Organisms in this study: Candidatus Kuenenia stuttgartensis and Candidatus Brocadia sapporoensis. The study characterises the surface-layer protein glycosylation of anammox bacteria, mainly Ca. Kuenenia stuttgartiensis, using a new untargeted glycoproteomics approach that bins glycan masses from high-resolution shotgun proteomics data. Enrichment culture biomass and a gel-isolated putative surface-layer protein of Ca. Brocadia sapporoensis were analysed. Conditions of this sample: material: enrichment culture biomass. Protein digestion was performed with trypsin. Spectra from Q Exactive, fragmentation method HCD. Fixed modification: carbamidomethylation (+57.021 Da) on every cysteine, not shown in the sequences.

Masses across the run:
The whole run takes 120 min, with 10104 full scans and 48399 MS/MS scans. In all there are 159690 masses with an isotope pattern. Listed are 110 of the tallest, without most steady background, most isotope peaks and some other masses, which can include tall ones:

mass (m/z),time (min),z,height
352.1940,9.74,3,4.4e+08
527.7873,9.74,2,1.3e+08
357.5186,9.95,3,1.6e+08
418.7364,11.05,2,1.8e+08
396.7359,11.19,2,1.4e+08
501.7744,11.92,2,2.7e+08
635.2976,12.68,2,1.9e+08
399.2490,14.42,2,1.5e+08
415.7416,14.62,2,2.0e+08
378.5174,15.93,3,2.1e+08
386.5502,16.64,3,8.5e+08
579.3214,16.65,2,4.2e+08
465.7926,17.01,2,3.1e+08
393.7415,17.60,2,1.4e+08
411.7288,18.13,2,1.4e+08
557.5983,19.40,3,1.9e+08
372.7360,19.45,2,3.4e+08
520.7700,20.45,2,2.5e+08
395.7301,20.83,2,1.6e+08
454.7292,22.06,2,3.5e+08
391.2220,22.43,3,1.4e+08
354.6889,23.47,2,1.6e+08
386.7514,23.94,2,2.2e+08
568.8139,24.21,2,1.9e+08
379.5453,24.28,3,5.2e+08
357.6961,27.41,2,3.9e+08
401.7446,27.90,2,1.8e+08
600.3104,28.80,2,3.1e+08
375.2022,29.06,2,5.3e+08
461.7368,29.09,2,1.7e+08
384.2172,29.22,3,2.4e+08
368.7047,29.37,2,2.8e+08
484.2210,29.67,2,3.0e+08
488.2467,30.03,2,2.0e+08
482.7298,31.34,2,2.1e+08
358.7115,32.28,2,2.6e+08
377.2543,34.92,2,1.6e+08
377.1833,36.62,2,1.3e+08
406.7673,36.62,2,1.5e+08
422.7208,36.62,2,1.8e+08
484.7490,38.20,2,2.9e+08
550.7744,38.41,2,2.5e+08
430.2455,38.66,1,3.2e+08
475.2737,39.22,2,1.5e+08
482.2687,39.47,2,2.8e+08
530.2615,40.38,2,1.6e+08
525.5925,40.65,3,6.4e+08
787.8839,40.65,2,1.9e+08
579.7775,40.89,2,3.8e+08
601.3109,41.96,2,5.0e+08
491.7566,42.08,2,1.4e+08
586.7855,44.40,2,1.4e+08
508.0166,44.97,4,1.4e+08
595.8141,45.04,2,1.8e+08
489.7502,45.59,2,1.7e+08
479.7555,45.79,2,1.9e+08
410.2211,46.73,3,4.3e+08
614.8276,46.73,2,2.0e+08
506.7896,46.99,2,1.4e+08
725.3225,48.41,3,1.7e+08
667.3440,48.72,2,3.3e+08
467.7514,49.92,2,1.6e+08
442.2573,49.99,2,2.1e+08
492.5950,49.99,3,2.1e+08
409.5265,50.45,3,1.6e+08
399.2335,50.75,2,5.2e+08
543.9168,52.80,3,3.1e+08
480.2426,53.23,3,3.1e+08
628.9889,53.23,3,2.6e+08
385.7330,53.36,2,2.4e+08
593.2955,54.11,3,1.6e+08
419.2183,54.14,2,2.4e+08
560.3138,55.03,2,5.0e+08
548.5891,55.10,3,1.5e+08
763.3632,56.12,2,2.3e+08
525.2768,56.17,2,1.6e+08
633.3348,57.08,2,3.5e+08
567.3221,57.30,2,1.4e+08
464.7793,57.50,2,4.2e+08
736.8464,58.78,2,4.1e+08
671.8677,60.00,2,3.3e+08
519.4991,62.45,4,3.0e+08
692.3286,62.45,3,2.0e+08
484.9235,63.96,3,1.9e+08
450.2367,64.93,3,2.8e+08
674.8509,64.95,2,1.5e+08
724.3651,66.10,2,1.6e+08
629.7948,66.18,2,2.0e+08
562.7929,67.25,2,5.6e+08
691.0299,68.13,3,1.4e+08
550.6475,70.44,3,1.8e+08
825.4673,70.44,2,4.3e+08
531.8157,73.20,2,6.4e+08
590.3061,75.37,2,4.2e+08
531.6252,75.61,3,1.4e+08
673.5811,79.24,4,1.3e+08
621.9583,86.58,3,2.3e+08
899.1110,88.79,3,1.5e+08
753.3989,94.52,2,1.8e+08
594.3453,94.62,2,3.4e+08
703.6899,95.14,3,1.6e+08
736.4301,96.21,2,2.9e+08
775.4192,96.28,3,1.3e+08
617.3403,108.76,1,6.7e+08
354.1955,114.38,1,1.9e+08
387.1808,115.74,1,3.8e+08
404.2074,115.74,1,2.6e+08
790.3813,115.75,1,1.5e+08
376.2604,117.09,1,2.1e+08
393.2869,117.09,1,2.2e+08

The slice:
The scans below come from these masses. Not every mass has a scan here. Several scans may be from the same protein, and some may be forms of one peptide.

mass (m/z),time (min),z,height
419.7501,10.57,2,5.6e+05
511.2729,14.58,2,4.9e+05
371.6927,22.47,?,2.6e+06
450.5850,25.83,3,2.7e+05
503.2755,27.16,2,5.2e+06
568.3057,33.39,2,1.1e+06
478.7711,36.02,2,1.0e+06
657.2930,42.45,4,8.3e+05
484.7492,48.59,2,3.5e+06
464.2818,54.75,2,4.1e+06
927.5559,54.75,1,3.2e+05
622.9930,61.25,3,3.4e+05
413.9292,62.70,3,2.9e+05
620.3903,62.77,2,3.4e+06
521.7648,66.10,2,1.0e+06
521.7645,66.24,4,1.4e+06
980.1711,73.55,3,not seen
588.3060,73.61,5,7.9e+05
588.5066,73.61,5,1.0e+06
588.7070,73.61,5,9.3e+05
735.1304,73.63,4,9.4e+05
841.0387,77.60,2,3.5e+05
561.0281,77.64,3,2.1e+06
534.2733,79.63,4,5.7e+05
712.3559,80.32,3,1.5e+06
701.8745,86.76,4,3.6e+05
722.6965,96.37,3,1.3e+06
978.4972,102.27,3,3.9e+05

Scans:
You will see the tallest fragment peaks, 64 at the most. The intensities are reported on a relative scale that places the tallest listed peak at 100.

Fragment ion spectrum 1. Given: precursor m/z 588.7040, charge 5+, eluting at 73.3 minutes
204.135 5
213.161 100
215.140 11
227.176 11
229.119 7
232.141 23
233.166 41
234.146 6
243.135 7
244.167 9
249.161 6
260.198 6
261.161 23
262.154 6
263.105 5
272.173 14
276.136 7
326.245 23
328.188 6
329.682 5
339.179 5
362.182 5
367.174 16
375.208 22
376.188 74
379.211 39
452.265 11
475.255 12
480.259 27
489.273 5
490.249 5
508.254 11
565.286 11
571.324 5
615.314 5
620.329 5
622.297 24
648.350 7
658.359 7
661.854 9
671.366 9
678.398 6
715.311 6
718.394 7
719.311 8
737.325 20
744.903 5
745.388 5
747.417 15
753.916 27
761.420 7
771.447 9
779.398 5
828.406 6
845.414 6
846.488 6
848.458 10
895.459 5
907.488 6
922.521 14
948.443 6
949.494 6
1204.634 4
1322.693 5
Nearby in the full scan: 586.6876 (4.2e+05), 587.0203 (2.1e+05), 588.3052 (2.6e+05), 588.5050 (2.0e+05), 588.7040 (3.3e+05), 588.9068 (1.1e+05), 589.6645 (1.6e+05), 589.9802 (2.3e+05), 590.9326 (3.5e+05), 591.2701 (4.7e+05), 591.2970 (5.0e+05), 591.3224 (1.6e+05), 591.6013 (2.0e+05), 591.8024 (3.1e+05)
Call: ATGHIPAVVYGHKEDN[+0.9840]VLLSVDGGEFGR selected as M+1 (75%); ATGHIPAVVYGHKEDNVLLSVDGGEFGR selected as M+2 (15%)
Either deamidation, or the instrument picked a heavier isotope.
From: Large ribosomal subunit protein bL25 (RplY, Q1Q7H1, Kuenenia stuttgartiensis)
Fragment annotation under the best match: 232.141 -> y(2), 379.211 -> y(3), 508.254 -> y(4), 622.297 -> y(6), 737.325 -> y(7), 367.174 -> b(4), 480.259 -> b(5), 648.350 -> b(7), 747.417 -> b(8), 846.488 -> b(9), 895.459 -> b(17)++, 362.182 -> y(3)-NH3, 719.311 -> y(7)-H2O, 779.398 -> b(15)-H2O++, 339.179 -> a(4), 452.265 -> a(5), 326.245 -> int. VLL, 328.188 -> int. N[+0.9840]VL

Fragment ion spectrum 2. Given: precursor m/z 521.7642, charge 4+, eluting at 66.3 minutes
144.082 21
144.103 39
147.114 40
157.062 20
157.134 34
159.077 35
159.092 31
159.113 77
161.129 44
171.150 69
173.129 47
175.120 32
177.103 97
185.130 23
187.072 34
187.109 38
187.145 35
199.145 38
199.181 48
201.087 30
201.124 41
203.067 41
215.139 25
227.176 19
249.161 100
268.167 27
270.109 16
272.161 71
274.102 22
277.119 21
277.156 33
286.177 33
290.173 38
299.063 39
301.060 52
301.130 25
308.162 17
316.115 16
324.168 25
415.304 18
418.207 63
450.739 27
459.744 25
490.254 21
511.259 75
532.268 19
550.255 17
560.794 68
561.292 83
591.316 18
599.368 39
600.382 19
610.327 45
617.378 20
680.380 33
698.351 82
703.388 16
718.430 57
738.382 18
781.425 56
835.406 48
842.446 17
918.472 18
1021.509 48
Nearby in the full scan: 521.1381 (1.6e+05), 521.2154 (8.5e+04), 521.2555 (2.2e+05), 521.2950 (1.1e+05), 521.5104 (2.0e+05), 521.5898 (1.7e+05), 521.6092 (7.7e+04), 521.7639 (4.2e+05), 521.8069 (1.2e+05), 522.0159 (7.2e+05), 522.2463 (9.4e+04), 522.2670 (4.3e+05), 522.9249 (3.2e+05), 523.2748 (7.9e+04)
Call: YLSDAESVVVSVHHAAEE[+14.0157]K (80%); YLSDAESVVVSVHHAAEEK[+14.0157] (10%)
Localization is not certain.
From: Large ribosomal subunit protein bL25 (RplY, Q1Q7H1, Kuenenia stuttgartiensis)
Fragment annotation under the best match: 147.114 -> y(1), 290.173 -> y(2), 490.254 -> y(4), 561.292 -> y(5), 698.351 -> y(6), 835.406 -> y(7), 418.207 -> y(7)++, 1021.509 -> y(9), 511.259 -> y(9)++, 560.794 -> y(10)++, 610.327 -> y(11)++, 277.156 -> b(2), 550.255 -> b(5), 532.268 -> b(15)+++, 272.161 -> y(2)-H2O, 249.161 -> a(2), 268.167 -> int. SVV-H2O, 274.102 -> int. SDA, 286.177 -> int. SVV, 316.115 -> int. DAE, 324.168 -> int. SVH

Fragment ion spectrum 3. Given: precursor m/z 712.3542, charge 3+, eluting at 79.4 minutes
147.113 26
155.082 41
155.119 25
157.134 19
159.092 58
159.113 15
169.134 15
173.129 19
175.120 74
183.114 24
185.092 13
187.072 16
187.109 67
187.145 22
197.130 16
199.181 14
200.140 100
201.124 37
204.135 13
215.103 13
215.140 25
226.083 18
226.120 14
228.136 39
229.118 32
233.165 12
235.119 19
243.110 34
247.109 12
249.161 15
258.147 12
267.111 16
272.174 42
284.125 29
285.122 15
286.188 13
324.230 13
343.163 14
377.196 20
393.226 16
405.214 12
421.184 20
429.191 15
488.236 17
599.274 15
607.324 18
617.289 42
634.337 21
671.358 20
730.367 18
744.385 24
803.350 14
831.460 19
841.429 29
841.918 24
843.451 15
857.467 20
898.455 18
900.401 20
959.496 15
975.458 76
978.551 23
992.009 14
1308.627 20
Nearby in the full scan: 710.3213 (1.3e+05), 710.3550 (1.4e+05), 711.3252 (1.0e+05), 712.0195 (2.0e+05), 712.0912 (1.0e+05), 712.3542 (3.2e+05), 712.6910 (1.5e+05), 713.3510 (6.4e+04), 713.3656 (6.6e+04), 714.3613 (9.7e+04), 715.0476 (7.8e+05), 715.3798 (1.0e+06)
Call: DVQYDN[+0.9840]LSDKVLHVDFAR (70%); something unlisted (30%)
From: Large ribosomal subunit protein bL25 (RplY, Q1Q7H1, Kuenenia stuttgartiensis), if the peptide is right
Fragment annotation: 175.120 -> y(1), 393.226 -> y(3), 607.324 -> y(5), 744.385 -> y(6), 857.467 -> y(7), 215.103 -> b(2), 343.163 -> b(3), 187.109 -> a(2)

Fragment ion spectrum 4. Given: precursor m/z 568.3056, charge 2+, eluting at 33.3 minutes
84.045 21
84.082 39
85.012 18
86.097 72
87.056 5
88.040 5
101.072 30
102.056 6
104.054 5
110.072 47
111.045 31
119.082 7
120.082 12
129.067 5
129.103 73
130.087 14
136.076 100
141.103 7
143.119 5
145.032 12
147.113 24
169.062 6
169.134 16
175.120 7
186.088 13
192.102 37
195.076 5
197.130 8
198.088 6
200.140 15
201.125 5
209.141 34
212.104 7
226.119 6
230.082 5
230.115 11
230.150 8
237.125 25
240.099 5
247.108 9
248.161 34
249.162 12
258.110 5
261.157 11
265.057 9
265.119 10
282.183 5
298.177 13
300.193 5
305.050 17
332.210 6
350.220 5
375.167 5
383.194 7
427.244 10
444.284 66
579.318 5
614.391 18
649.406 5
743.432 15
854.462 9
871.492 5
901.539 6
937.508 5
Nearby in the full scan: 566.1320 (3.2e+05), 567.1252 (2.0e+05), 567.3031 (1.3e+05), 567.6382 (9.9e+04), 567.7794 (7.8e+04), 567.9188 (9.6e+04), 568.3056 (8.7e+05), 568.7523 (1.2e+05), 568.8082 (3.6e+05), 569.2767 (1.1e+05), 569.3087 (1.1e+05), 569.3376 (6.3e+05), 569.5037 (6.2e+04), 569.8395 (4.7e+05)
Call: YTQEGLPVTK (99%)
From: siroheme decarboxylase (nirH/nirL, Q1PXI1, Kuenenia stuttgartiensis)
Fragment annotation: 147.113 -> y(1), 248.161 -> y(2), 444.284 -> y(4), 614.391 -> y(6), 743.432 -> y(7), 871.492 -> y(8), 265.119 -> b(2), 129.103 -> y(1)-H2O, 130.087 -> y(1)-NH3, 230.150 -> y(2)-H2O, 854.462 -> y(8)-NH3, 427.244 -> y(8)-H2O++, 247.108 -> b(2)-H2O, 375.167 -> b(3)-H2O, 237.125 -> a(2), 169.134 -> int. PV-CO, 197.130 -> int. PV, 201.125 -> int. VT, 212.104 -> int. TQ-H2O, 230.115 -> int. TQ, 240.099 -> int. QE-H2O, 258.110 -> int. QE, 298.177 -> int. PVT, 84.045 -> imm(E-H2O), 84.082 -> imm(K-NH3), 86.097 -> imm(L/I), 101.072 -> imm(Q), 102.056 -> imm(E), 136.076 -> imm(Y)

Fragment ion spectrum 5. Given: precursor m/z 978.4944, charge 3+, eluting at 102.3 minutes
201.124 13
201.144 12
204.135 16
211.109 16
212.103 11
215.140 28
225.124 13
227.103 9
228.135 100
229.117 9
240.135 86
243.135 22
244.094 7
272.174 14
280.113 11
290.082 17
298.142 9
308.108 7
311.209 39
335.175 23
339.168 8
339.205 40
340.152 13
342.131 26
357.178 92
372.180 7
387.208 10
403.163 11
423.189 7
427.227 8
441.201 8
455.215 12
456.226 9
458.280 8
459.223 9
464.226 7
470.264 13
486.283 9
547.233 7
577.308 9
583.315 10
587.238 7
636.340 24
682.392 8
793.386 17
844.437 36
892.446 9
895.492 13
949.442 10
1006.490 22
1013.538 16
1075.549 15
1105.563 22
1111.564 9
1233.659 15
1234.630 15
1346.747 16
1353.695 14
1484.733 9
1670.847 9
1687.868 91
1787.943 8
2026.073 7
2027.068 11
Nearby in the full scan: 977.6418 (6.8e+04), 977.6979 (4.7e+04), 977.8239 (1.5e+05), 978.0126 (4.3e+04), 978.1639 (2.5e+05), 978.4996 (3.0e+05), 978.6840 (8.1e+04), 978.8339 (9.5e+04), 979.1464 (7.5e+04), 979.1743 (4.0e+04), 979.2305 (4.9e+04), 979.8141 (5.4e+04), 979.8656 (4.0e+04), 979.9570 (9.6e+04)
Call: NIEIECFPAAVPEDIKVNVSELEMGK selected as M+2 (99%)
From: Large ribosomal subunit protein bL25 (RplY, Q1Q7H1, Kuenenia stuttgartiensis)
Fragment annotation: 204.135 -> y(2), 335.175 -> y(3), 464.226 -> y(4), 577.308 -> y(5), 793.386 -> y(7), 892.446 -> y(8), 1006.490 -> y(9), 1105.563 -> y(10), 1233.659 -> y(11), 1346.747 -> y(12), 1687.868 -> y(15), 844.437 -> y(15)++, 2026.073 -> y(19), 1013.538 -> y(19)++, 228.135 -> b(2), 357.178 -> b(3), 470.264 -> b(4), 1234.630 -> b(22)++, 1670.847 -> y(15)-NH3, 211.109 -> b(2)-NH3, 339.168 -> b(3)-H2O, 340.152 -> b(3)-NH3, 201.124 -> int. DI-CO, 215.140 -> int. IE-CO, 225.124 -> int. IE-H2O, 227.103 -> int. PE, 229.117 -> int. DI, 240.135 -> int. PAA, 243.135 -> int. IE, 280.113 -> int. CF-CO, 290.082 -> int. EC, 308.108 -> int. CF, 339.205 -> int. PAAV, 342.131 -> int. PED, 372.180 -> int. EIE, 387.208 -> int. FPAA, 441.201 -> int. VPED, 455.215 -> int. PEDI, 583.315 -> int. PEDIK, 2027.068 -> y(19) 13C

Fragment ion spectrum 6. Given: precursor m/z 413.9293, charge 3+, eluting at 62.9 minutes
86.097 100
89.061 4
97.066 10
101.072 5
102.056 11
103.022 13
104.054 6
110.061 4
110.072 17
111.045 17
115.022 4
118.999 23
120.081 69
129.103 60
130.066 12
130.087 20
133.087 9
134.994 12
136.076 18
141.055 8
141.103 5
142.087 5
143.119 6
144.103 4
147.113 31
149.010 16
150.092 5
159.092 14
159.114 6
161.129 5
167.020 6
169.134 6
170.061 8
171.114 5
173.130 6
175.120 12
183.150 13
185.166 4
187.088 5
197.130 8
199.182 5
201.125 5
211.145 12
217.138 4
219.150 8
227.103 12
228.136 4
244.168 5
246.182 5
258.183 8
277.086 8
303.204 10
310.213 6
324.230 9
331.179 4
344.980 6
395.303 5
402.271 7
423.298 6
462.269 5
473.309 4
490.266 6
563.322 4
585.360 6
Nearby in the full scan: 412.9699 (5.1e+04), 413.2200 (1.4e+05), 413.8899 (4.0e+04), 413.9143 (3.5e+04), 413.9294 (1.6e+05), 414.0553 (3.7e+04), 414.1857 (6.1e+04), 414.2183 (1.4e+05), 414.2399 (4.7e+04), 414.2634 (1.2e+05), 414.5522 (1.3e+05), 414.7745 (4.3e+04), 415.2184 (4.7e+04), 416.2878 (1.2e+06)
Call: VPIILSGSAVGVK (99%)
From: Large ribosomal subunit protein bL25 (RplY, Q1Q7H1, Kuenenia stuttgartiensis)
Fragment annotation: 147.113 -> y(1), 246.182 -> y(2), 303.204 -> y(3), 402.271 -> y(4), 473.309 -> y(5), 197.130 -> b(2), 310.213 -> b(3), 423.298 -> b(4), 129.103 -> y(1)-H2O, 130.087 -> y(1)-NH3, 169.134 -> a(2), 395.303 -> a(4), 228.136 -> int. AVG, 324.230 -> int. PII, 86.097 -> imm(L/I)

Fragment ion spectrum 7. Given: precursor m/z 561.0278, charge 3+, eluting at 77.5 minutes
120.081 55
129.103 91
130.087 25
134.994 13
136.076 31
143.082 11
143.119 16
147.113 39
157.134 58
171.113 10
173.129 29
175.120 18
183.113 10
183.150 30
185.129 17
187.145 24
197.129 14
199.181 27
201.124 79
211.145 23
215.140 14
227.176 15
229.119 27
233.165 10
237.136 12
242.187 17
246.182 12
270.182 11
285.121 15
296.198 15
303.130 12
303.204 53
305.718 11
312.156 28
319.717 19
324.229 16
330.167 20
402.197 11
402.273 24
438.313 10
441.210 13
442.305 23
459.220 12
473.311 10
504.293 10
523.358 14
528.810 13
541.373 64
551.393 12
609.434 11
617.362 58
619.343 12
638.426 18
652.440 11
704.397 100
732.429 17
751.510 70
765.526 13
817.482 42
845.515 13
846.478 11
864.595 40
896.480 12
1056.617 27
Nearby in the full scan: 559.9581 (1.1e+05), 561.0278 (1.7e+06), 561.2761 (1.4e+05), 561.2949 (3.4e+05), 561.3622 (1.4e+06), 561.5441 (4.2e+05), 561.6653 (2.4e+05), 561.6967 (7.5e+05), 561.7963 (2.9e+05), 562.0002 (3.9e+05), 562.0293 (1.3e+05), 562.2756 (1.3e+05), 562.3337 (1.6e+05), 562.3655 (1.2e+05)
Against scan 6, the neutral mass is about 441.30 Da heavier. Recurring here: that scan's y(1), y(2), y(3), y(4) and y(5). Moved by the same mass: scan 6's b(2) to 638.426 (b(6) here), b(3) to 751.510 (b(7) here), b(4) to 864.595 (b(8) here).
Call: VTLKVPIILSGSAVGVK (99%)
From: Large ribosomal subunit protein bL25 (RplY, Q1Q7H1, Kuenenia stuttgartiensis)
Fragment annotation: 147.113 -> y(1), 246.182 -> y(2), 303.204 -> y(3), 402.273 -> y(4), 473.311 -> y(5), 617.362 -> y(7), 704.397 -> y(8), 817.482 -> y(9), 201.124 -> b(2), 442.305 -> b(4), 541.373 -> b(5), 638.426 -> b(6), 319.717 -> b(6)++, 751.510 -> b(7), 864.595 -> b(8), 129.103 -> y(1)-H2O, 130.087 -> y(1)-NH3, 183.113 -> b(2)-H2O, 296.198 -> b(3)-H2O, 523.358 -> b(5)-H2O, 173.129 -> a(2), 143.119 -> int. AV-CO, 171.113 -> int. AV, 183.150 -> int. PI-CO, 187.145 -> int. TL-CO, 197.129 -> int. VP, 199.181 -> int. II-CO, 211.145 -> int. PI, 215.140 -> int. TL, 227.176 -> int. II, 242.187 -> int. LK, 303.130 -> int. SGSA, 324.229 -> int. PII, 438.313 -> int. LKVP

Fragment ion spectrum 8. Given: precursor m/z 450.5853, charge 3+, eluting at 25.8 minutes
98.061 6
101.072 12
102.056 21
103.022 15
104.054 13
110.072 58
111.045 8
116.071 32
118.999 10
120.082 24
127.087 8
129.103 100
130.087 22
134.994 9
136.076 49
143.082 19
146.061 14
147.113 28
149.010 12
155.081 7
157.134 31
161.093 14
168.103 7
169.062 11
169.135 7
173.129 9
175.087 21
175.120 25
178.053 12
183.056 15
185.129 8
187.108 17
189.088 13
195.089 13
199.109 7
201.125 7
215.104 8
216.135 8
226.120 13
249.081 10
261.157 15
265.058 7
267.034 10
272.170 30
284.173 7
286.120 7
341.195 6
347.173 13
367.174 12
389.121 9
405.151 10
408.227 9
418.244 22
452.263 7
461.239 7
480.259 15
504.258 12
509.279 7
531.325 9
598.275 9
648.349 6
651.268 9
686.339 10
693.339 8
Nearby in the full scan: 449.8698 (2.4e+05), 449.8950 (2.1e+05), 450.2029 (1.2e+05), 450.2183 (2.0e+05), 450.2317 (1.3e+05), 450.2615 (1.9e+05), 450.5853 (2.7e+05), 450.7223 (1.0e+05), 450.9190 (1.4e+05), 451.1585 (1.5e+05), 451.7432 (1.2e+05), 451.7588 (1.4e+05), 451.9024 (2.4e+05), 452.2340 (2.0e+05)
Call: ATGHIPAVVYGHK (99%)
From: Large ribosomal subunit protein bL25 (RplY, Q1Q7H1, Kuenenia stuttgartiensis)
Fragment annotation: 147.113 -> y(1), 284.173 -> y(2), 341.195 -> y(3), 504.258 -> y(4), 367.174 -> b(4), 480.259 -> b(5), 648.349 -> b(7), 129.103 -> y(1)-H2O, 130.087 -> y(1)-NH3, 155.081 -> b(2)-H2O, 175.087 -> b(4)-H2O++, 452.263 -> a(5), 110.072 -> imm(H), 136.076 -> imm(Y)

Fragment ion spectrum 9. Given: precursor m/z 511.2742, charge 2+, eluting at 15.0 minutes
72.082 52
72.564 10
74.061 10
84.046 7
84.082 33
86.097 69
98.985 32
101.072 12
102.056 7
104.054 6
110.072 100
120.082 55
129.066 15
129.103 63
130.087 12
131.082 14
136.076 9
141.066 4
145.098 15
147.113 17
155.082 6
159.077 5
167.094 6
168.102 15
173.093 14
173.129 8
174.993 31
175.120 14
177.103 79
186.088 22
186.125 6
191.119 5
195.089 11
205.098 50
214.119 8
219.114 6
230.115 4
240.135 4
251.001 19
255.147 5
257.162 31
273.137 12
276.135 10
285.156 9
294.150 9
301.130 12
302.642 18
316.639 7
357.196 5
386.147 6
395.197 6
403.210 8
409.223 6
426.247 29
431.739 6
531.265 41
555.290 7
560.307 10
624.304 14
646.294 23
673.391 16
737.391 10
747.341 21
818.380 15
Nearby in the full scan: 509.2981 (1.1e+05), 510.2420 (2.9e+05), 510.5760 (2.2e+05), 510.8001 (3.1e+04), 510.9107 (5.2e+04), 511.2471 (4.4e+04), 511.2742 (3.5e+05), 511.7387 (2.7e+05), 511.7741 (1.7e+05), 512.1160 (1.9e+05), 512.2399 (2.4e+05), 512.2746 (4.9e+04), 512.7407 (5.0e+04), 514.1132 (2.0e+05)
Call: AGGVLTQTM[+15.9949]K (99%)
From: Large ribosomal subunit protein bL25 (RplY, Q1Q7H1, Kuenenia stuttgartiensis)
Fragment annotation: 147.113 -> y(1), 294.150 -> y(2), 395.197 -> y(3), 624.304 -> y(5), 737.391 -> y(6), 129.066 -> b(2), 186.088 -> b(3), 285.156 -> b(4), 129.103 -> y(1)-H2O, 130.087 -> y(1)-NH3, 560.307 -> y(5)-CH4SO, 673.391 -> y(6)-CH4SO, 101.072 -> a(2), 257.162 -> a(4), 214.119 -> int. GGV, 72.082 -> imm(V), 74.061 -> imm(T), 84.046 -> imm(Q-NH3), 84.082 -> imm(K-NH3), 86.097 -> imm(L/I), 104.054 -> imm(M)

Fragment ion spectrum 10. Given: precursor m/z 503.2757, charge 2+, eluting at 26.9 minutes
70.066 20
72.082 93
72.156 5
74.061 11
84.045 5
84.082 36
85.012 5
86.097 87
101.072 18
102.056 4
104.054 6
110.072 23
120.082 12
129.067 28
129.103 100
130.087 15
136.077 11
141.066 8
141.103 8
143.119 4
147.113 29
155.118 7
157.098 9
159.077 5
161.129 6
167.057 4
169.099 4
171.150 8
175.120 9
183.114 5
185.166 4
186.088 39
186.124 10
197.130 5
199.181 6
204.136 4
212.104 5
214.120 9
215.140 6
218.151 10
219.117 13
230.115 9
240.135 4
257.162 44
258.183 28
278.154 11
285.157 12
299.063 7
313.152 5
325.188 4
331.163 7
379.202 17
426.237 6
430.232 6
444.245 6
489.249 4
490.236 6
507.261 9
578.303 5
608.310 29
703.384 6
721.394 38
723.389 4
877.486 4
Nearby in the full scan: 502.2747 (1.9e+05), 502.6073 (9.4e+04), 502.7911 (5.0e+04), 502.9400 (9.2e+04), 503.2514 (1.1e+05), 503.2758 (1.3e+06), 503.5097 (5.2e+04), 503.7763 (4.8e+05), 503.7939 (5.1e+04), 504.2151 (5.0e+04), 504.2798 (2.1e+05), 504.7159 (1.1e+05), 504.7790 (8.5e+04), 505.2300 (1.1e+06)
Relative to scan 9, the neutral mass is about 16.00 Da lighter. Recurring here: that scan's b(2), b(3), b(4) and y(1). Moved by the same mass: that scan's y(2) to 278.154, y(3) to 379.202, y(5) to 608.310, y(6) to 721.394.
Call: AGGVLTQTMK (99%)
From: Large ribosomal subunit protein bL25 (RplY, Q1Q7H1, Kuenenia stuttgartiensis)
Fragment annotation: 147.113 -> y(1), 278.154 -> y(2), 379.202 -> y(3), 507.261 -> y(4), 608.310 -> y(5), 721.394 -> y(6), 877.486 -> y(8), 129.067 -> b(2), 186.088 -> b(3), 285.157 -> b(4), 129.103 -> y(1)-H2O, 130.087 -> y(1)-NH3, 489.249 -> y(4)-H2O, 490.236 -> y(4)-NH3, 703.384 -> y(6)-H2O, 101.072 -> a(2), 257.162 -> a(4), 157.098 -> int. GV, 197.130 -> int. LT-H2O, 212.104 -> int. TQ-H2O, 214.120 -> int. GGV, 215.140 -> int. LT, 230.115 -> int. TQ, 313.152 -> int. TQT-H2O, 331.163 -> int. TQT, 444.245 -> int. LTQT, 72.082 -> imm(V), 74.061 -> imm(T), 84.045 -> imm(Q-NH3), 84.082 -> imm(K-NH3), 86.097 -> imm(L/I), 104.054 -> imm(M)

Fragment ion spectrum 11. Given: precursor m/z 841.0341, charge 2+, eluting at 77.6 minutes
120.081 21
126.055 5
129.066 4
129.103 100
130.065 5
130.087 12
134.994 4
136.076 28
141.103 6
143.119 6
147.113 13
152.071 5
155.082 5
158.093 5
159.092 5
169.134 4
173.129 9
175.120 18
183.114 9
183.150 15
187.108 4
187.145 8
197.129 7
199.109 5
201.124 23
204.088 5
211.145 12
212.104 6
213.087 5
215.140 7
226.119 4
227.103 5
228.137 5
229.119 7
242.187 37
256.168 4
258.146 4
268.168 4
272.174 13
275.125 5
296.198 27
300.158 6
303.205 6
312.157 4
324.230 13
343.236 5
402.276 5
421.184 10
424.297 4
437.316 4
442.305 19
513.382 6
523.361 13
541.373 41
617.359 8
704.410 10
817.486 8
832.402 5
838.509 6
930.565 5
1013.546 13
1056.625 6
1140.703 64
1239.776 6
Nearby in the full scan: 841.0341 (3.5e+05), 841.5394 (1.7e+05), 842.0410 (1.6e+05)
Same neutral mass as scan 7, in a different charge state and at about the same time. Shared peaks include scan 7's b(2), b(4), b(5), y(1), y(3), y(4), y(7) and y(9).
Call: VTLKVPIILSGSAVGVK (90%)
From: Large ribosomal subunit protein bL25 (RplY, Q1Q7H1, Kuenenia stuttgartiensis)
Fragment annotation: 147.113 -> y(1), 303.205 -> y(3), 402.276 -> y(4), 617.359 -> y(7), 817.486 -> y(9), 930.565 -> y(10), 1140.703 -> y(12), 1239.776 -> y(13), 201.124 -> b(2), 442.305 -> b(4), 541.373 -> b(5), 129.103 -> y(1)-H2O, 130.087 -> y(1)-NH3, 183.114 -> b(2)-H2O, 296.198 -> b(3)-H2O, 424.297 -> b(4)-H2O, 523.361 -> b(5)-H2O, 173.129 -> a(2), 513.382 -> a(5), 228.137 -> int. AVG, 256.168 -> int. VGV, 258.146 -> int. LSG, 324.230 -> int. PII, 343.236 -> int. TLK, 437.316 -> int. PIIL

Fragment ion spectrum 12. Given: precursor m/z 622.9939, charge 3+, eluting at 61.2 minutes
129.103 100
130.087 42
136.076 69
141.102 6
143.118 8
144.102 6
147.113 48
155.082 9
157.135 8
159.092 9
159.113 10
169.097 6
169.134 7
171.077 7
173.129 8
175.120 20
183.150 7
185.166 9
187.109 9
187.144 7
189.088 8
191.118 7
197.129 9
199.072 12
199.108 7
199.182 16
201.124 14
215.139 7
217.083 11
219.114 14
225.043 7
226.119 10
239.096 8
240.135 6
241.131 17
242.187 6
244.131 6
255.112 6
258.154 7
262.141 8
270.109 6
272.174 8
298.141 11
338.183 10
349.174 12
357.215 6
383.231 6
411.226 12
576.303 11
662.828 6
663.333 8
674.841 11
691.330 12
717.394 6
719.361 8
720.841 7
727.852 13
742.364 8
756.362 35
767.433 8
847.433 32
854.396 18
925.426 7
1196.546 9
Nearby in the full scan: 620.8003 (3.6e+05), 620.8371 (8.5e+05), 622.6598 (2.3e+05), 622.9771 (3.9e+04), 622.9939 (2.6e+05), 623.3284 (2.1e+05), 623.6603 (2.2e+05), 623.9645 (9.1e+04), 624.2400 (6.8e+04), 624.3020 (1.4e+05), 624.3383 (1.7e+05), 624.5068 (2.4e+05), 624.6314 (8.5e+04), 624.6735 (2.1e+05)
Call: ESVLIKDVQYDNLSDK selected as M+1 (99%)
From: Large ribosomal subunit protein bL25 (RplY, Q1Q7H1, Kuenenia stuttgartiensis)
Fragment annotation: 147.113 -> y(1), 262.141 -> y(2), 349.174 -> y(3), 576.303 -> y(5), 691.330 -> y(6), 854.396 -> y(7), 1196.546 -> y(10), 662.828 -> y(11)++, 719.361 -> y(12)++, 217.083 -> b(2), 129.103 -> y(1)-H2O, 130.087 -> y(1)-NH3, 244.131 -> y(2)-H2O, 199.072 -> b(2)-H2O, 298.141 -> b(3)-H2O, 411.226 -> b(4)-H2O, 767.433 -> b(7)-H2O, 189.088 -> a(2), 357.215 -> int. IKD, 136.076 -> imm(Y), 663.333 -> y(11)++ 13C

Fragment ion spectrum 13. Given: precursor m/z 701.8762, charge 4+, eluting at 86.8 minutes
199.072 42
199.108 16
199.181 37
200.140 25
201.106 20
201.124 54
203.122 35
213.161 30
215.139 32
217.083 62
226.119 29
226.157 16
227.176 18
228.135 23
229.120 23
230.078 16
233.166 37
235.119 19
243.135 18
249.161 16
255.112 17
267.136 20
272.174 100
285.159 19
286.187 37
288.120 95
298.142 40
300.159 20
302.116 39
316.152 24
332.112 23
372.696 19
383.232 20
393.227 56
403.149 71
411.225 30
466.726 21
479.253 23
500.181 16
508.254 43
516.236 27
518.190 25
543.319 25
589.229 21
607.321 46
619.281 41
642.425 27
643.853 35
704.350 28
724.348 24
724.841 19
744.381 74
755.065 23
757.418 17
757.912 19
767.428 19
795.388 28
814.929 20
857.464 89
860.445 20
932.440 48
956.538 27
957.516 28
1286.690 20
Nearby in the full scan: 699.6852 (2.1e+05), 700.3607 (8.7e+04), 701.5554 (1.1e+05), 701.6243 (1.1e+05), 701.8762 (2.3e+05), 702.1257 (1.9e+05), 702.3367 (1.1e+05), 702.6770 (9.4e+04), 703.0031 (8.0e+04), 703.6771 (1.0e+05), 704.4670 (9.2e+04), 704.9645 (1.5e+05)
Call: ESVLIKDVQYDNLSDKVLHVDFAR selected as M+1 (90%)
From: Large ribosomal subunit protein bL25 (RplY, Q1Q7H1, Kuenenia stuttgartiensis)
Fragment annotation: 393.227 -> y(3), 508.254 -> y(4), 607.321 -> y(5), 744.381 -> y(6), 372.696 -> y(6)++, 857.464 -> y(7), 956.538 -> y(8), 1286.690 -> y(11), 643.853 -> y(11)++, 757.418 -> y(13)++, 814.929 -> y(14)++, 217.083 -> b(2), 316.152 -> b(3), 199.072 -> b(2)-H2O, 298.142 -> b(3)-H2O, 411.225 -> b(4)-H2O, 767.428 -> b(7)-H2O

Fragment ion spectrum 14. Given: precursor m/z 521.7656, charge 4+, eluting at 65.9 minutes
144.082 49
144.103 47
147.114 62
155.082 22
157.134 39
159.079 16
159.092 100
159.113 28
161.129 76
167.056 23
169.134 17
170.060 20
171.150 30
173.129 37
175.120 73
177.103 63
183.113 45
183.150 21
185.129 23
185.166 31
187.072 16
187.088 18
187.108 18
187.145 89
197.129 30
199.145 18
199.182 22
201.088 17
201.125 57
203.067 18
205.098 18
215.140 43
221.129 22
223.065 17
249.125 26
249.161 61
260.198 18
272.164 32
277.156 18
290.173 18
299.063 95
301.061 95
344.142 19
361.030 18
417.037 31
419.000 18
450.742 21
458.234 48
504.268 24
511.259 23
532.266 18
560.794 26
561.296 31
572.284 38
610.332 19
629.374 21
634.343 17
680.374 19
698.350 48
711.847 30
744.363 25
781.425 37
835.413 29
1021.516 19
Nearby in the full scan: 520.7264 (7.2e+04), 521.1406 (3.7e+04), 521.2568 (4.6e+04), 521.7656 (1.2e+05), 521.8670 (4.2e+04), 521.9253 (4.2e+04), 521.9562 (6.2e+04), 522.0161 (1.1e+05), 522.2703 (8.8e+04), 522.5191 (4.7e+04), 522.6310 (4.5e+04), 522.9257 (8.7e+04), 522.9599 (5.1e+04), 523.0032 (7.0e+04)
Call: YLSDAESVVVSVHHAAEE[+14.0157]K (80%); YLSDAESVVVSVHHAAEEK[+14.0157] (10%)
Localization is not certain.
From: Large ribosomal subunit protein bL25 (RplY, Q1Q7H1, Kuenenia stuttgartiensis)
Fragment annotation under the best match: 147.114 -> y(1), 290.173 -> y(2), 561.296 -> y(5), 698.350 -> y(6), 835.413 -> y(7), 1021.516 -> y(9), 511.259 -> y(9)++, 560.794 -> y(10)++, 610.332 -> y(11)++, 277.156 -> b(2), 532.266 -> b(15)+++, 272.164 -> y(2)-H2O, 249.161 -> a(2)

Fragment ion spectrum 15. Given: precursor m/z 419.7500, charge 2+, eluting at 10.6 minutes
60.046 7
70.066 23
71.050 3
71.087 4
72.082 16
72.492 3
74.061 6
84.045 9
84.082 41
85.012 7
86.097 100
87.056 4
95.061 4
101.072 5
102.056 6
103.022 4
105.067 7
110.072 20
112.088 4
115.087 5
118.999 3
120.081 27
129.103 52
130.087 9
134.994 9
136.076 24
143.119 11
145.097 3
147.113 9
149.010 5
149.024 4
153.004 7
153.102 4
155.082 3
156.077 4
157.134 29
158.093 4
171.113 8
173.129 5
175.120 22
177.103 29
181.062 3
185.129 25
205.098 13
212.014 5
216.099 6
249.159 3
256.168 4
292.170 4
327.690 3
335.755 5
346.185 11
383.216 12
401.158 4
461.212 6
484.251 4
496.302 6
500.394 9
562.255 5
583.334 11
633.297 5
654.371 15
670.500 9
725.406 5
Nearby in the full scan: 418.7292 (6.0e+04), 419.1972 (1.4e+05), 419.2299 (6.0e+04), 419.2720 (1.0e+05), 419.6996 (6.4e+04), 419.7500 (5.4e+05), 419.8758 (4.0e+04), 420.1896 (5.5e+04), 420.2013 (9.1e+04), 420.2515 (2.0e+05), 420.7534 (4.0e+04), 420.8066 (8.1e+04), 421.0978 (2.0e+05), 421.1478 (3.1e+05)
Call: LAASIAHR (99%)
From: siroheme decarboxylase (nirH/nirL, Q1PXI1, Kuenenia stuttgartiensis)
Fragment annotation: 175.120 -> y(1), 383.216 -> y(3), 496.302 -> y(4), 583.334 -> y(5), 292.170 -> y(5)++, 654.371 -> y(6), 327.690 -> y(6)++, 725.406 -> y(7), 185.129 -> b(2), 256.168 -> b(3), 158.093 -> y(1)-NH3, 157.134 -> a(2), 60.046 -> imm(S), 86.097 -> imm(L/I), 110.072 -> imm(H), 112.088 -> imm(R-NH3)

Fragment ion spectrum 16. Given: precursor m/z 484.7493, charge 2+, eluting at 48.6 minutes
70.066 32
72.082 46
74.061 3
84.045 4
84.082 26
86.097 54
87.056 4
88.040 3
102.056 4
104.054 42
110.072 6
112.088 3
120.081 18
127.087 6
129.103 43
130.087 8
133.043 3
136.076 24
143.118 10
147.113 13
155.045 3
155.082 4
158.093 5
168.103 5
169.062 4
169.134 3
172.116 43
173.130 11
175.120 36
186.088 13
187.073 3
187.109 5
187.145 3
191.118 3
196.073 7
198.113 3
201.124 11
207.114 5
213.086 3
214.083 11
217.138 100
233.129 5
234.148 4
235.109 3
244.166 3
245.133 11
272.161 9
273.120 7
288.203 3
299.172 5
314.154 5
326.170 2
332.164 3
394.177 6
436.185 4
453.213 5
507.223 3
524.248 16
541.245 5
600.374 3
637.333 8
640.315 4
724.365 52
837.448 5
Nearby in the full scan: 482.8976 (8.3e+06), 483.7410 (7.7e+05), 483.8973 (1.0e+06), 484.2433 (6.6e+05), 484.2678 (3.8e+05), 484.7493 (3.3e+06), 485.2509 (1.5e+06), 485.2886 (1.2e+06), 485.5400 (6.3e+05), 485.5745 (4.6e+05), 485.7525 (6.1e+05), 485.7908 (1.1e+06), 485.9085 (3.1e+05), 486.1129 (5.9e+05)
Call: MISLAYDR (99%)
From: Large ribosomal subunit protein bL25 (RplY, Q1Q7H1, Kuenenia stuttgartiensis)
Fragment annotation: 175.120 -> y(1), 453.213 -> y(3), 524.248 -> y(4), 637.333 -> y(5), 724.365 -> y(6), 837.448 -> y(7), 245.133 -> b(2), 332.164 -> b(3), 158.093 -> y(1)-NH3, 273.120 -> y(2)-NH3, 436.185 -> y(3)-NH3, 507.223 -> y(4)-NH3, 314.154 -> b(3)-H2O, 217.138 -> a(2), 173.130 -> int. IS-CO, 201.124 -> int. IS, 207.114 -> int. AY-CO, 235.109 -> int. AY, 272.161 -> int. SLA, 86.097 -> imm(L/I), 88.040 -> imm(D), 104.054 -> imm(M), 112.088 -> imm(R-NH3), 136.076 -> imm(Y)

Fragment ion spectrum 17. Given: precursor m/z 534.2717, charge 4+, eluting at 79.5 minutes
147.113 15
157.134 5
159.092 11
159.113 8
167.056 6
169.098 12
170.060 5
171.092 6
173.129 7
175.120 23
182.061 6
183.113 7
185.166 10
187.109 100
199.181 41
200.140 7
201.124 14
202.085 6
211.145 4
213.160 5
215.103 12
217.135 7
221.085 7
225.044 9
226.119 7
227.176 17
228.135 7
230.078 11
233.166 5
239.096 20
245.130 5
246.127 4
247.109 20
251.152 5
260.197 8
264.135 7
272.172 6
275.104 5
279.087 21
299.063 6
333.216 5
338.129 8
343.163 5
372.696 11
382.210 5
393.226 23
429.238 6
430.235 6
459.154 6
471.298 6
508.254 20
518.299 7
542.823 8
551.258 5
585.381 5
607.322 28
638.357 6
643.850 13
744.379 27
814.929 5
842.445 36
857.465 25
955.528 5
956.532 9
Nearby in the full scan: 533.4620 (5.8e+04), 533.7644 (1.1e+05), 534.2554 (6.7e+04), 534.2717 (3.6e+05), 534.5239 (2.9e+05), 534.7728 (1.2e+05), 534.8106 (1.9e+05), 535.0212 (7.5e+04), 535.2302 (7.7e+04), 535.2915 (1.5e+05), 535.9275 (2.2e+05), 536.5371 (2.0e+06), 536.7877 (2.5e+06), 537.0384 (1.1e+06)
Call: DVQYDNLSDKVLHVDFAR (99%)
From: Large ribosomal subunit protein bL25 (RplY, Q1Q7H1, Kuenenia stuttgartiensis)
Fragment annotation: 175.120 -> y(1), 393.226 -> y(3), 508.254 -> y(4), 607.322 -> y(5), 744.379 -> y(6), 372.696 -> y(6)++, 857.465 -> y(7), 429.238 -> y(7)++, 956.532 -> y(8), 542.823 -> y(9)++, 643.850 -> y(11)++, 814.929 -> y(14)++, 215.103 -> b(2), 343.163 -> b(3), 187.109 -> a(2), 173.129 -> int. LS-CO, 183.113 -> int. LS-H2O, 185.166 -> int. VL-CO, 200.140 -> int. VQ-CO, 201.124 -> int. LS, 213.160 -> int. VL, 228.135 -> int. VQ, 230.078 -> int. DN, 251.152 -> int. LH

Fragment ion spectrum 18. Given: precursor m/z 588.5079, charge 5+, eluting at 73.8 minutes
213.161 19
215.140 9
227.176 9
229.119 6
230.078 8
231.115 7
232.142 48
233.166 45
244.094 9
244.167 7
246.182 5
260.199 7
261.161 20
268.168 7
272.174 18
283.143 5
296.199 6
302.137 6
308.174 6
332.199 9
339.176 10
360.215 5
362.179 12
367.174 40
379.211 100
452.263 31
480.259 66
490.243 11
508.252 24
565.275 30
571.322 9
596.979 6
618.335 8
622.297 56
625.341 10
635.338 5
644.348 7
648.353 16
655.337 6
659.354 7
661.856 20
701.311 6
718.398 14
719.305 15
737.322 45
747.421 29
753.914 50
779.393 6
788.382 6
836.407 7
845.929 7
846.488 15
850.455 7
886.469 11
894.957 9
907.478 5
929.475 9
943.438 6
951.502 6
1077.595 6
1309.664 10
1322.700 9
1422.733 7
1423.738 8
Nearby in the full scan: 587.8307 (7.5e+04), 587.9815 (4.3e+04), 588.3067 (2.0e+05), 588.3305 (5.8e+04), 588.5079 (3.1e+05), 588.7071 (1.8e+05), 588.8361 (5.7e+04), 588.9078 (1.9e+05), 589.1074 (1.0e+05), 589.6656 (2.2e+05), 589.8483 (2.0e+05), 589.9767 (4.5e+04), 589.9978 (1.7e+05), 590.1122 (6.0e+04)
Call: ATGHIPAVVYGHKEDNVLLSVDGGEFGR selected as M+1 (90%)
From: Large ribosomal subunit protein bL25 (RplY, Q1Q7H1, Kuenenia stuttgartiensis)
Fragment annotation: 232.142 -> y(2), 379.211 -> y(3), 508.252 -> y(4), 565.275 -> y(5), 283.143 -> y(5)++, 622.297 -> y(6), 737.322 -> y(7), 367.174 -> b(4), 480.259 -> b(5), 648.353 -> b(7), 747.421 -> b(8), 846.488 -> b(9), 894.957 -> b(17)++, 596.979 -> b(17)+++, 951.502 -> b(18)++, 490.243 -> y(4)-H2O, 779.393 -> b(15)-H2O++, 339.176 -> a(4), 452.263 -> a(5), 213.161 -> int. VL, 227.176 -> int. LL, 230.078 -> int. DN, 244.094 -> int. GGE, 268.168 -> int. PAV, 302.137 -> int. SVD, 308.174 -> int. GHI

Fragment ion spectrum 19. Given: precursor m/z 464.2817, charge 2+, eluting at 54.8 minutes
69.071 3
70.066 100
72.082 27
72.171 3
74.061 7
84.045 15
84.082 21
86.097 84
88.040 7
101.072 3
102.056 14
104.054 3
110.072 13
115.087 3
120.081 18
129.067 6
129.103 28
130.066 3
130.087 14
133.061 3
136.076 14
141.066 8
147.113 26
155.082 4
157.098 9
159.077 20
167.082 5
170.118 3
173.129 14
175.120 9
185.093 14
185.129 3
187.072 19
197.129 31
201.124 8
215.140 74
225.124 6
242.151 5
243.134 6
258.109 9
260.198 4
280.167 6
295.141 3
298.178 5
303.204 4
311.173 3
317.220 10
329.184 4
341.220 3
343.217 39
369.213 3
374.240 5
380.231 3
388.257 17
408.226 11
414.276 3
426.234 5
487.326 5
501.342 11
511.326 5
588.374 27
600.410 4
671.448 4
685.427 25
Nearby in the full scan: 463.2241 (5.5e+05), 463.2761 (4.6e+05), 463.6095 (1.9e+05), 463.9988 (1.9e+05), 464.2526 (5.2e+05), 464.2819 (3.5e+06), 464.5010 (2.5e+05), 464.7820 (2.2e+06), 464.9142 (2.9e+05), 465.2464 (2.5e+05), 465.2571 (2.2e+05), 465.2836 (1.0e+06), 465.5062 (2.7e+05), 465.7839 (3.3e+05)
Call: ELPSIAGIK (99%)
From: Large ribosomal subunit protein bL25 (RplY, Q1Q7H1, Kuenenia stuttgartiensis)
Fragment annotation: 147.113 -> y(1), 260.198 -> y(2), 317.220 -> y(3), 388.257 -> y(4), 501.342 -> y(5), 588.374 -> y(6), 685.427 -> y(7), 343.217 -> y(7)++, 243.134 -> b(2), 129.103 -> y(1)-H2O, 130.087 -> y(1)-NH3, 225.124 -> b(2)-H2O, 102.056 -> a(1), 215.140 -> a(2), 101.072 -> int. AG-CO, 129.067 -> int. AG, 157.098 -> int. PS-CO, 167.082 -> int. PS-H2O, 173.129 -> int. SI-CO, 185.093 -> int. PS, 185.129 -> int. IA, 201.124 -> int. SI, 242.151 -> int. IAG, 280.167 -> int. LPS-H2O, 298.178 -> int. LPS, 329.184 -> int. SIAG, 369.213 -> int. PSIA, 426.234 -> int. PSIAG, 70.066 -> imm(P), 84.045 -> imm(E-H2O), 84.082 -> imm(K-NH3), 86.097 -> imm(L/I)

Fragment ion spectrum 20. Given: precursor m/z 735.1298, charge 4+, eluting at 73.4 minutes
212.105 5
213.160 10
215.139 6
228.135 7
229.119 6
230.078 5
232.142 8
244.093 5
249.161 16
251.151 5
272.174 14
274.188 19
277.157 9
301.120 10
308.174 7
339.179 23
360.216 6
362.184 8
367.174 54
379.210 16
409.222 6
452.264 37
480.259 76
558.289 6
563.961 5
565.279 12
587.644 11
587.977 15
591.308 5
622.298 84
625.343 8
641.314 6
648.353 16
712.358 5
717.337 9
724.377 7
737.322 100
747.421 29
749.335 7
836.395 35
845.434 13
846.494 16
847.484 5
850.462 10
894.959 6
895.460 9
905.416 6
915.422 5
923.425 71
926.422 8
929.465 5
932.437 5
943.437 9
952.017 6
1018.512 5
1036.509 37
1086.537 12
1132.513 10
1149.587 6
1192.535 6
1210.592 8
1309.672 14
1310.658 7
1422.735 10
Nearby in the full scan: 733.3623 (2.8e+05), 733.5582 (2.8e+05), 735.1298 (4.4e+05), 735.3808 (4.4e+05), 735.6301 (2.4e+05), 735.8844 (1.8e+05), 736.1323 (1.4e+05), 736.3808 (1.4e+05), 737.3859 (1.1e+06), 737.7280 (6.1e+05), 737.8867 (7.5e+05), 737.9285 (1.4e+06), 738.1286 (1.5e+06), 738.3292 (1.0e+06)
Relative to scan 8, this peptide measures about 1587.76 Da heavier. Shared peaks include scan 8's b(4), b(5) and b(7).
Call: ATGHIPAVVYGHKEDNVLLSVDGGEFGR (99%)
From: Large ribosomal subunit protein bL25 (RplY, Q1Q7H1, Kuenenia stuttgartiensis)
Fragment annotation: 232.142 -> y(2), 379.210 -> y(3), 565.279 -> y(5), 622.298 -> y(6), 737.322 -> y(7), 836.395 -> y(8), 923.425 -> y(9), 1036.509 -> y(10), 1149.587 -> y(11), 367.174 -> b(4), 480.259 -> b(5), 648.353 -> b(7), 747.421 -> b(8), 846.494 -> b(9), 845.434 -> b(16)++, 563.961 -> b(16)+++, 894.959 -> b(17)++, 362.184 -> y(3)-NH3, 905.416 -> y(9)-H2O, 1018.512 -> y(10)-H2O, 212.105 -> b(3)-H2O, 339.179 -> a(4), 452.264 -> a(5), 213.160 -> int. VL, 230.078 -> int. DN, 244.093 -> int. GGE, 251.151 -> int. HI, 308.174 -> int. GHI, 409.222 -> int. TGHI, 895.460 -> b(17)++ 13C

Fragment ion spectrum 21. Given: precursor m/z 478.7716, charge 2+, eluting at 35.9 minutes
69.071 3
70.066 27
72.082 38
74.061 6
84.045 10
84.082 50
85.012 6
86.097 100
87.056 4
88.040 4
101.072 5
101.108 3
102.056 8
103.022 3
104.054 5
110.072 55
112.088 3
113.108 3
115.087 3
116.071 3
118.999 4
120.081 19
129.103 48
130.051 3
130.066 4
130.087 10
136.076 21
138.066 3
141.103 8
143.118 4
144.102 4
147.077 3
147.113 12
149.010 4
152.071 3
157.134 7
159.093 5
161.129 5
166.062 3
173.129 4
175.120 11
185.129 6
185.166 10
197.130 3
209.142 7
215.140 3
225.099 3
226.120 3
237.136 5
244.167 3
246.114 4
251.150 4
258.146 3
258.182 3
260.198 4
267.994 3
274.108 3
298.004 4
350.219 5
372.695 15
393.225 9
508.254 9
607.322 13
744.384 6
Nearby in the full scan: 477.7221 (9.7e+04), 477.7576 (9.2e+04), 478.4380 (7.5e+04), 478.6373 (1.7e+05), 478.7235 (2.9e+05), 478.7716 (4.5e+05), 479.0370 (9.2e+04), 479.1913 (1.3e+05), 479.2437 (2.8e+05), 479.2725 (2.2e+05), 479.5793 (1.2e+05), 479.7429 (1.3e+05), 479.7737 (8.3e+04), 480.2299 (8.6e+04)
Compared with scan 17, the neutral mass is about 1177.53 Da lighter. Recurring here: scan 17's y(1), y(3), y(4), y(5), y(6) and y(6)++.
Call: VLHVDFAR (95%)
From: Large ribosomal subunit protein bL25 (RplY, Q1Q7H1, Kuenenia stuttgartiensis)
Fragment annotation: 175.120 -> y(1), 393.225 -> y(3), 508.254 -> y(4), 607.322 -> y(5), 744.384 -> y(6), 372.695 -> y(6)++, 350.219 -> b(3), 246.114 -> y(4)-NH3++, 185.166 -> a(2), 209.142 -> int. HV-CO, 237.136 -> int. HV, 251.150 -> int. LH, 72.082 -> imm(V), 86.097 -> imm(L/I), 88.040 -> imm(D), 110.072 -> imm(H), 112.088 -> imm(R-NH3), 120.081 -> imm(F)

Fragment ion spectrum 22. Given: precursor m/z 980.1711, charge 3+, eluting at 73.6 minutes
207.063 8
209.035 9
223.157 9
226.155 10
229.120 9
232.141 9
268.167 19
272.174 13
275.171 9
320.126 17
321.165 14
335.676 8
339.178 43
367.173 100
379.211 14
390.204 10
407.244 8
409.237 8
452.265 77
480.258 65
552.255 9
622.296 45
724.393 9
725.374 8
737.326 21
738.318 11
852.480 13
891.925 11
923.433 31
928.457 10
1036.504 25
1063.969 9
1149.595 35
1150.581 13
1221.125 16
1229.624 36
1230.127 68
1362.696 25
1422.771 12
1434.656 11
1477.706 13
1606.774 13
Call: ATGHIPAVVYGHKEDNVLLSVDGGEFGR selected as M+1 (90%)
From: Large ribosomal subunit protein bL25 (RplY, Q1Q7H1, Kuenenia stuttgartiensis)
Fragment annotation: 232.141 -> y(2), 379.211 -> y(3), 622.296 -> y(6), 737.326 -> y(7), 923.433 -> y(9), 1036.504 -> y(10), 1149.595 -> y(11), 1362.696 -> y(13), 1606.774 -> y(15), 1229.624 -> y(23)++, 367.173 -> b(4), 480.258 -> b(5), 1221.125 -> y(23)-NH3++, 339.178 -> a(4), 452.265 -> a(5), 268.167 -> int. PAV, 1230.127 -> y(23)++ 13C

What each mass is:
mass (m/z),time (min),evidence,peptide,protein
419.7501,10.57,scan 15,LAASIAHR,nirH/nirL
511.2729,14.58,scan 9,AGGVLTQTM[+15.9949]K,RplY
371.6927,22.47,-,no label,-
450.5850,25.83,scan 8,ATGHIPAVVYGHK,RplY
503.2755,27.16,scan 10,AGGVLTQTMK,RplY
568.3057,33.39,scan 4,YTQEGLPVTK,nirH/nirL
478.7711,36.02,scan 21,VLHVDFAR,RplY
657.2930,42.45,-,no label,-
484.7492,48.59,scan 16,MISLAYDR,RplY
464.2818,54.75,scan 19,ELPSIAGIK,RplY
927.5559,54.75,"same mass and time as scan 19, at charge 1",ELPSIAGIK,RplY
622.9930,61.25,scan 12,ESVLIKDVQYDNLSDK selected as M+1,RplY
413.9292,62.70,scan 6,VPIILSGSAVGVK,RplY
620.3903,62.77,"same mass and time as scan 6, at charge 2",VPIILSGSAVGVK,RplY
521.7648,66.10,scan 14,YLSDAESVVVSVHHAAEE[+14.0157]K (site uncertain),RplY
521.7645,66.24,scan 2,YLSDAESVVVSVHHAAEE[+14.0157]K (site uncertain),RplY
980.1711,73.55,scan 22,ATGHIPAVVYGHKEDNVLLSVDGGEFGR selected as M+1,RplY
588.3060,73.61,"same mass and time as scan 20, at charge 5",ATGHIPAVVYGHKEDNVLLSVDGGEFGR,RplY
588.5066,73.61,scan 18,ATGHIPAVVYGHKEDNVLLSVDGGEFGR selected as M+1,RplY
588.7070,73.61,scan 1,ATGHIPAVVYGHKEDN[+0.9840]VLLSVDGGEFGR selected as M+1 (uncertain),RplY
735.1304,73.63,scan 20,ATGHIPAVVYGHKEDNVLLSVDGGEFGR,RplY
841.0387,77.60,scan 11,VTLKVPIILSGSAVGVK,RplY
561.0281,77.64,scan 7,VTLKVPIILSGSAVGVK,RplY
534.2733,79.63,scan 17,DVQYDNLSDKVLHVDFAR,RplY
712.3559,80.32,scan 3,DVQYDN[+0.9840]LSDKVLHVDFAR (uncertain),"RplY, if the peptide is right"
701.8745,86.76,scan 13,ESVLIKDVQYDNLSDKVLHVDFAR selected as M+1,RplY
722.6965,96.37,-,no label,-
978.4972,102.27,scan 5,NIEIECFPAAVPEDIKVNVSELEMGK selected as M+2,RplY

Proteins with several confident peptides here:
- Scans 1, 2, 5, 6, 7, 8, 9, 10, 11, 12, 13, 14, 16, 17, 18, 19, 20, 21 and 22: 13 peptides of Large ribosomal subunit protein bL25 (RplY, Q1Q7H1, Kuenenia stuttgartiensis). These scans cover residues 24-51, 59-66, 69-92, 99-151 and 157-184 of its 212 residues. Scan 3 may belong here too.
- Scans 4 and 15: 2 peptides of siroheme decarboxylase (nirH/nirL, Q1PXI1, Kuenenia stuttgartiensis). These scans cover residues 15-24 and 57-64 of its 156 residues.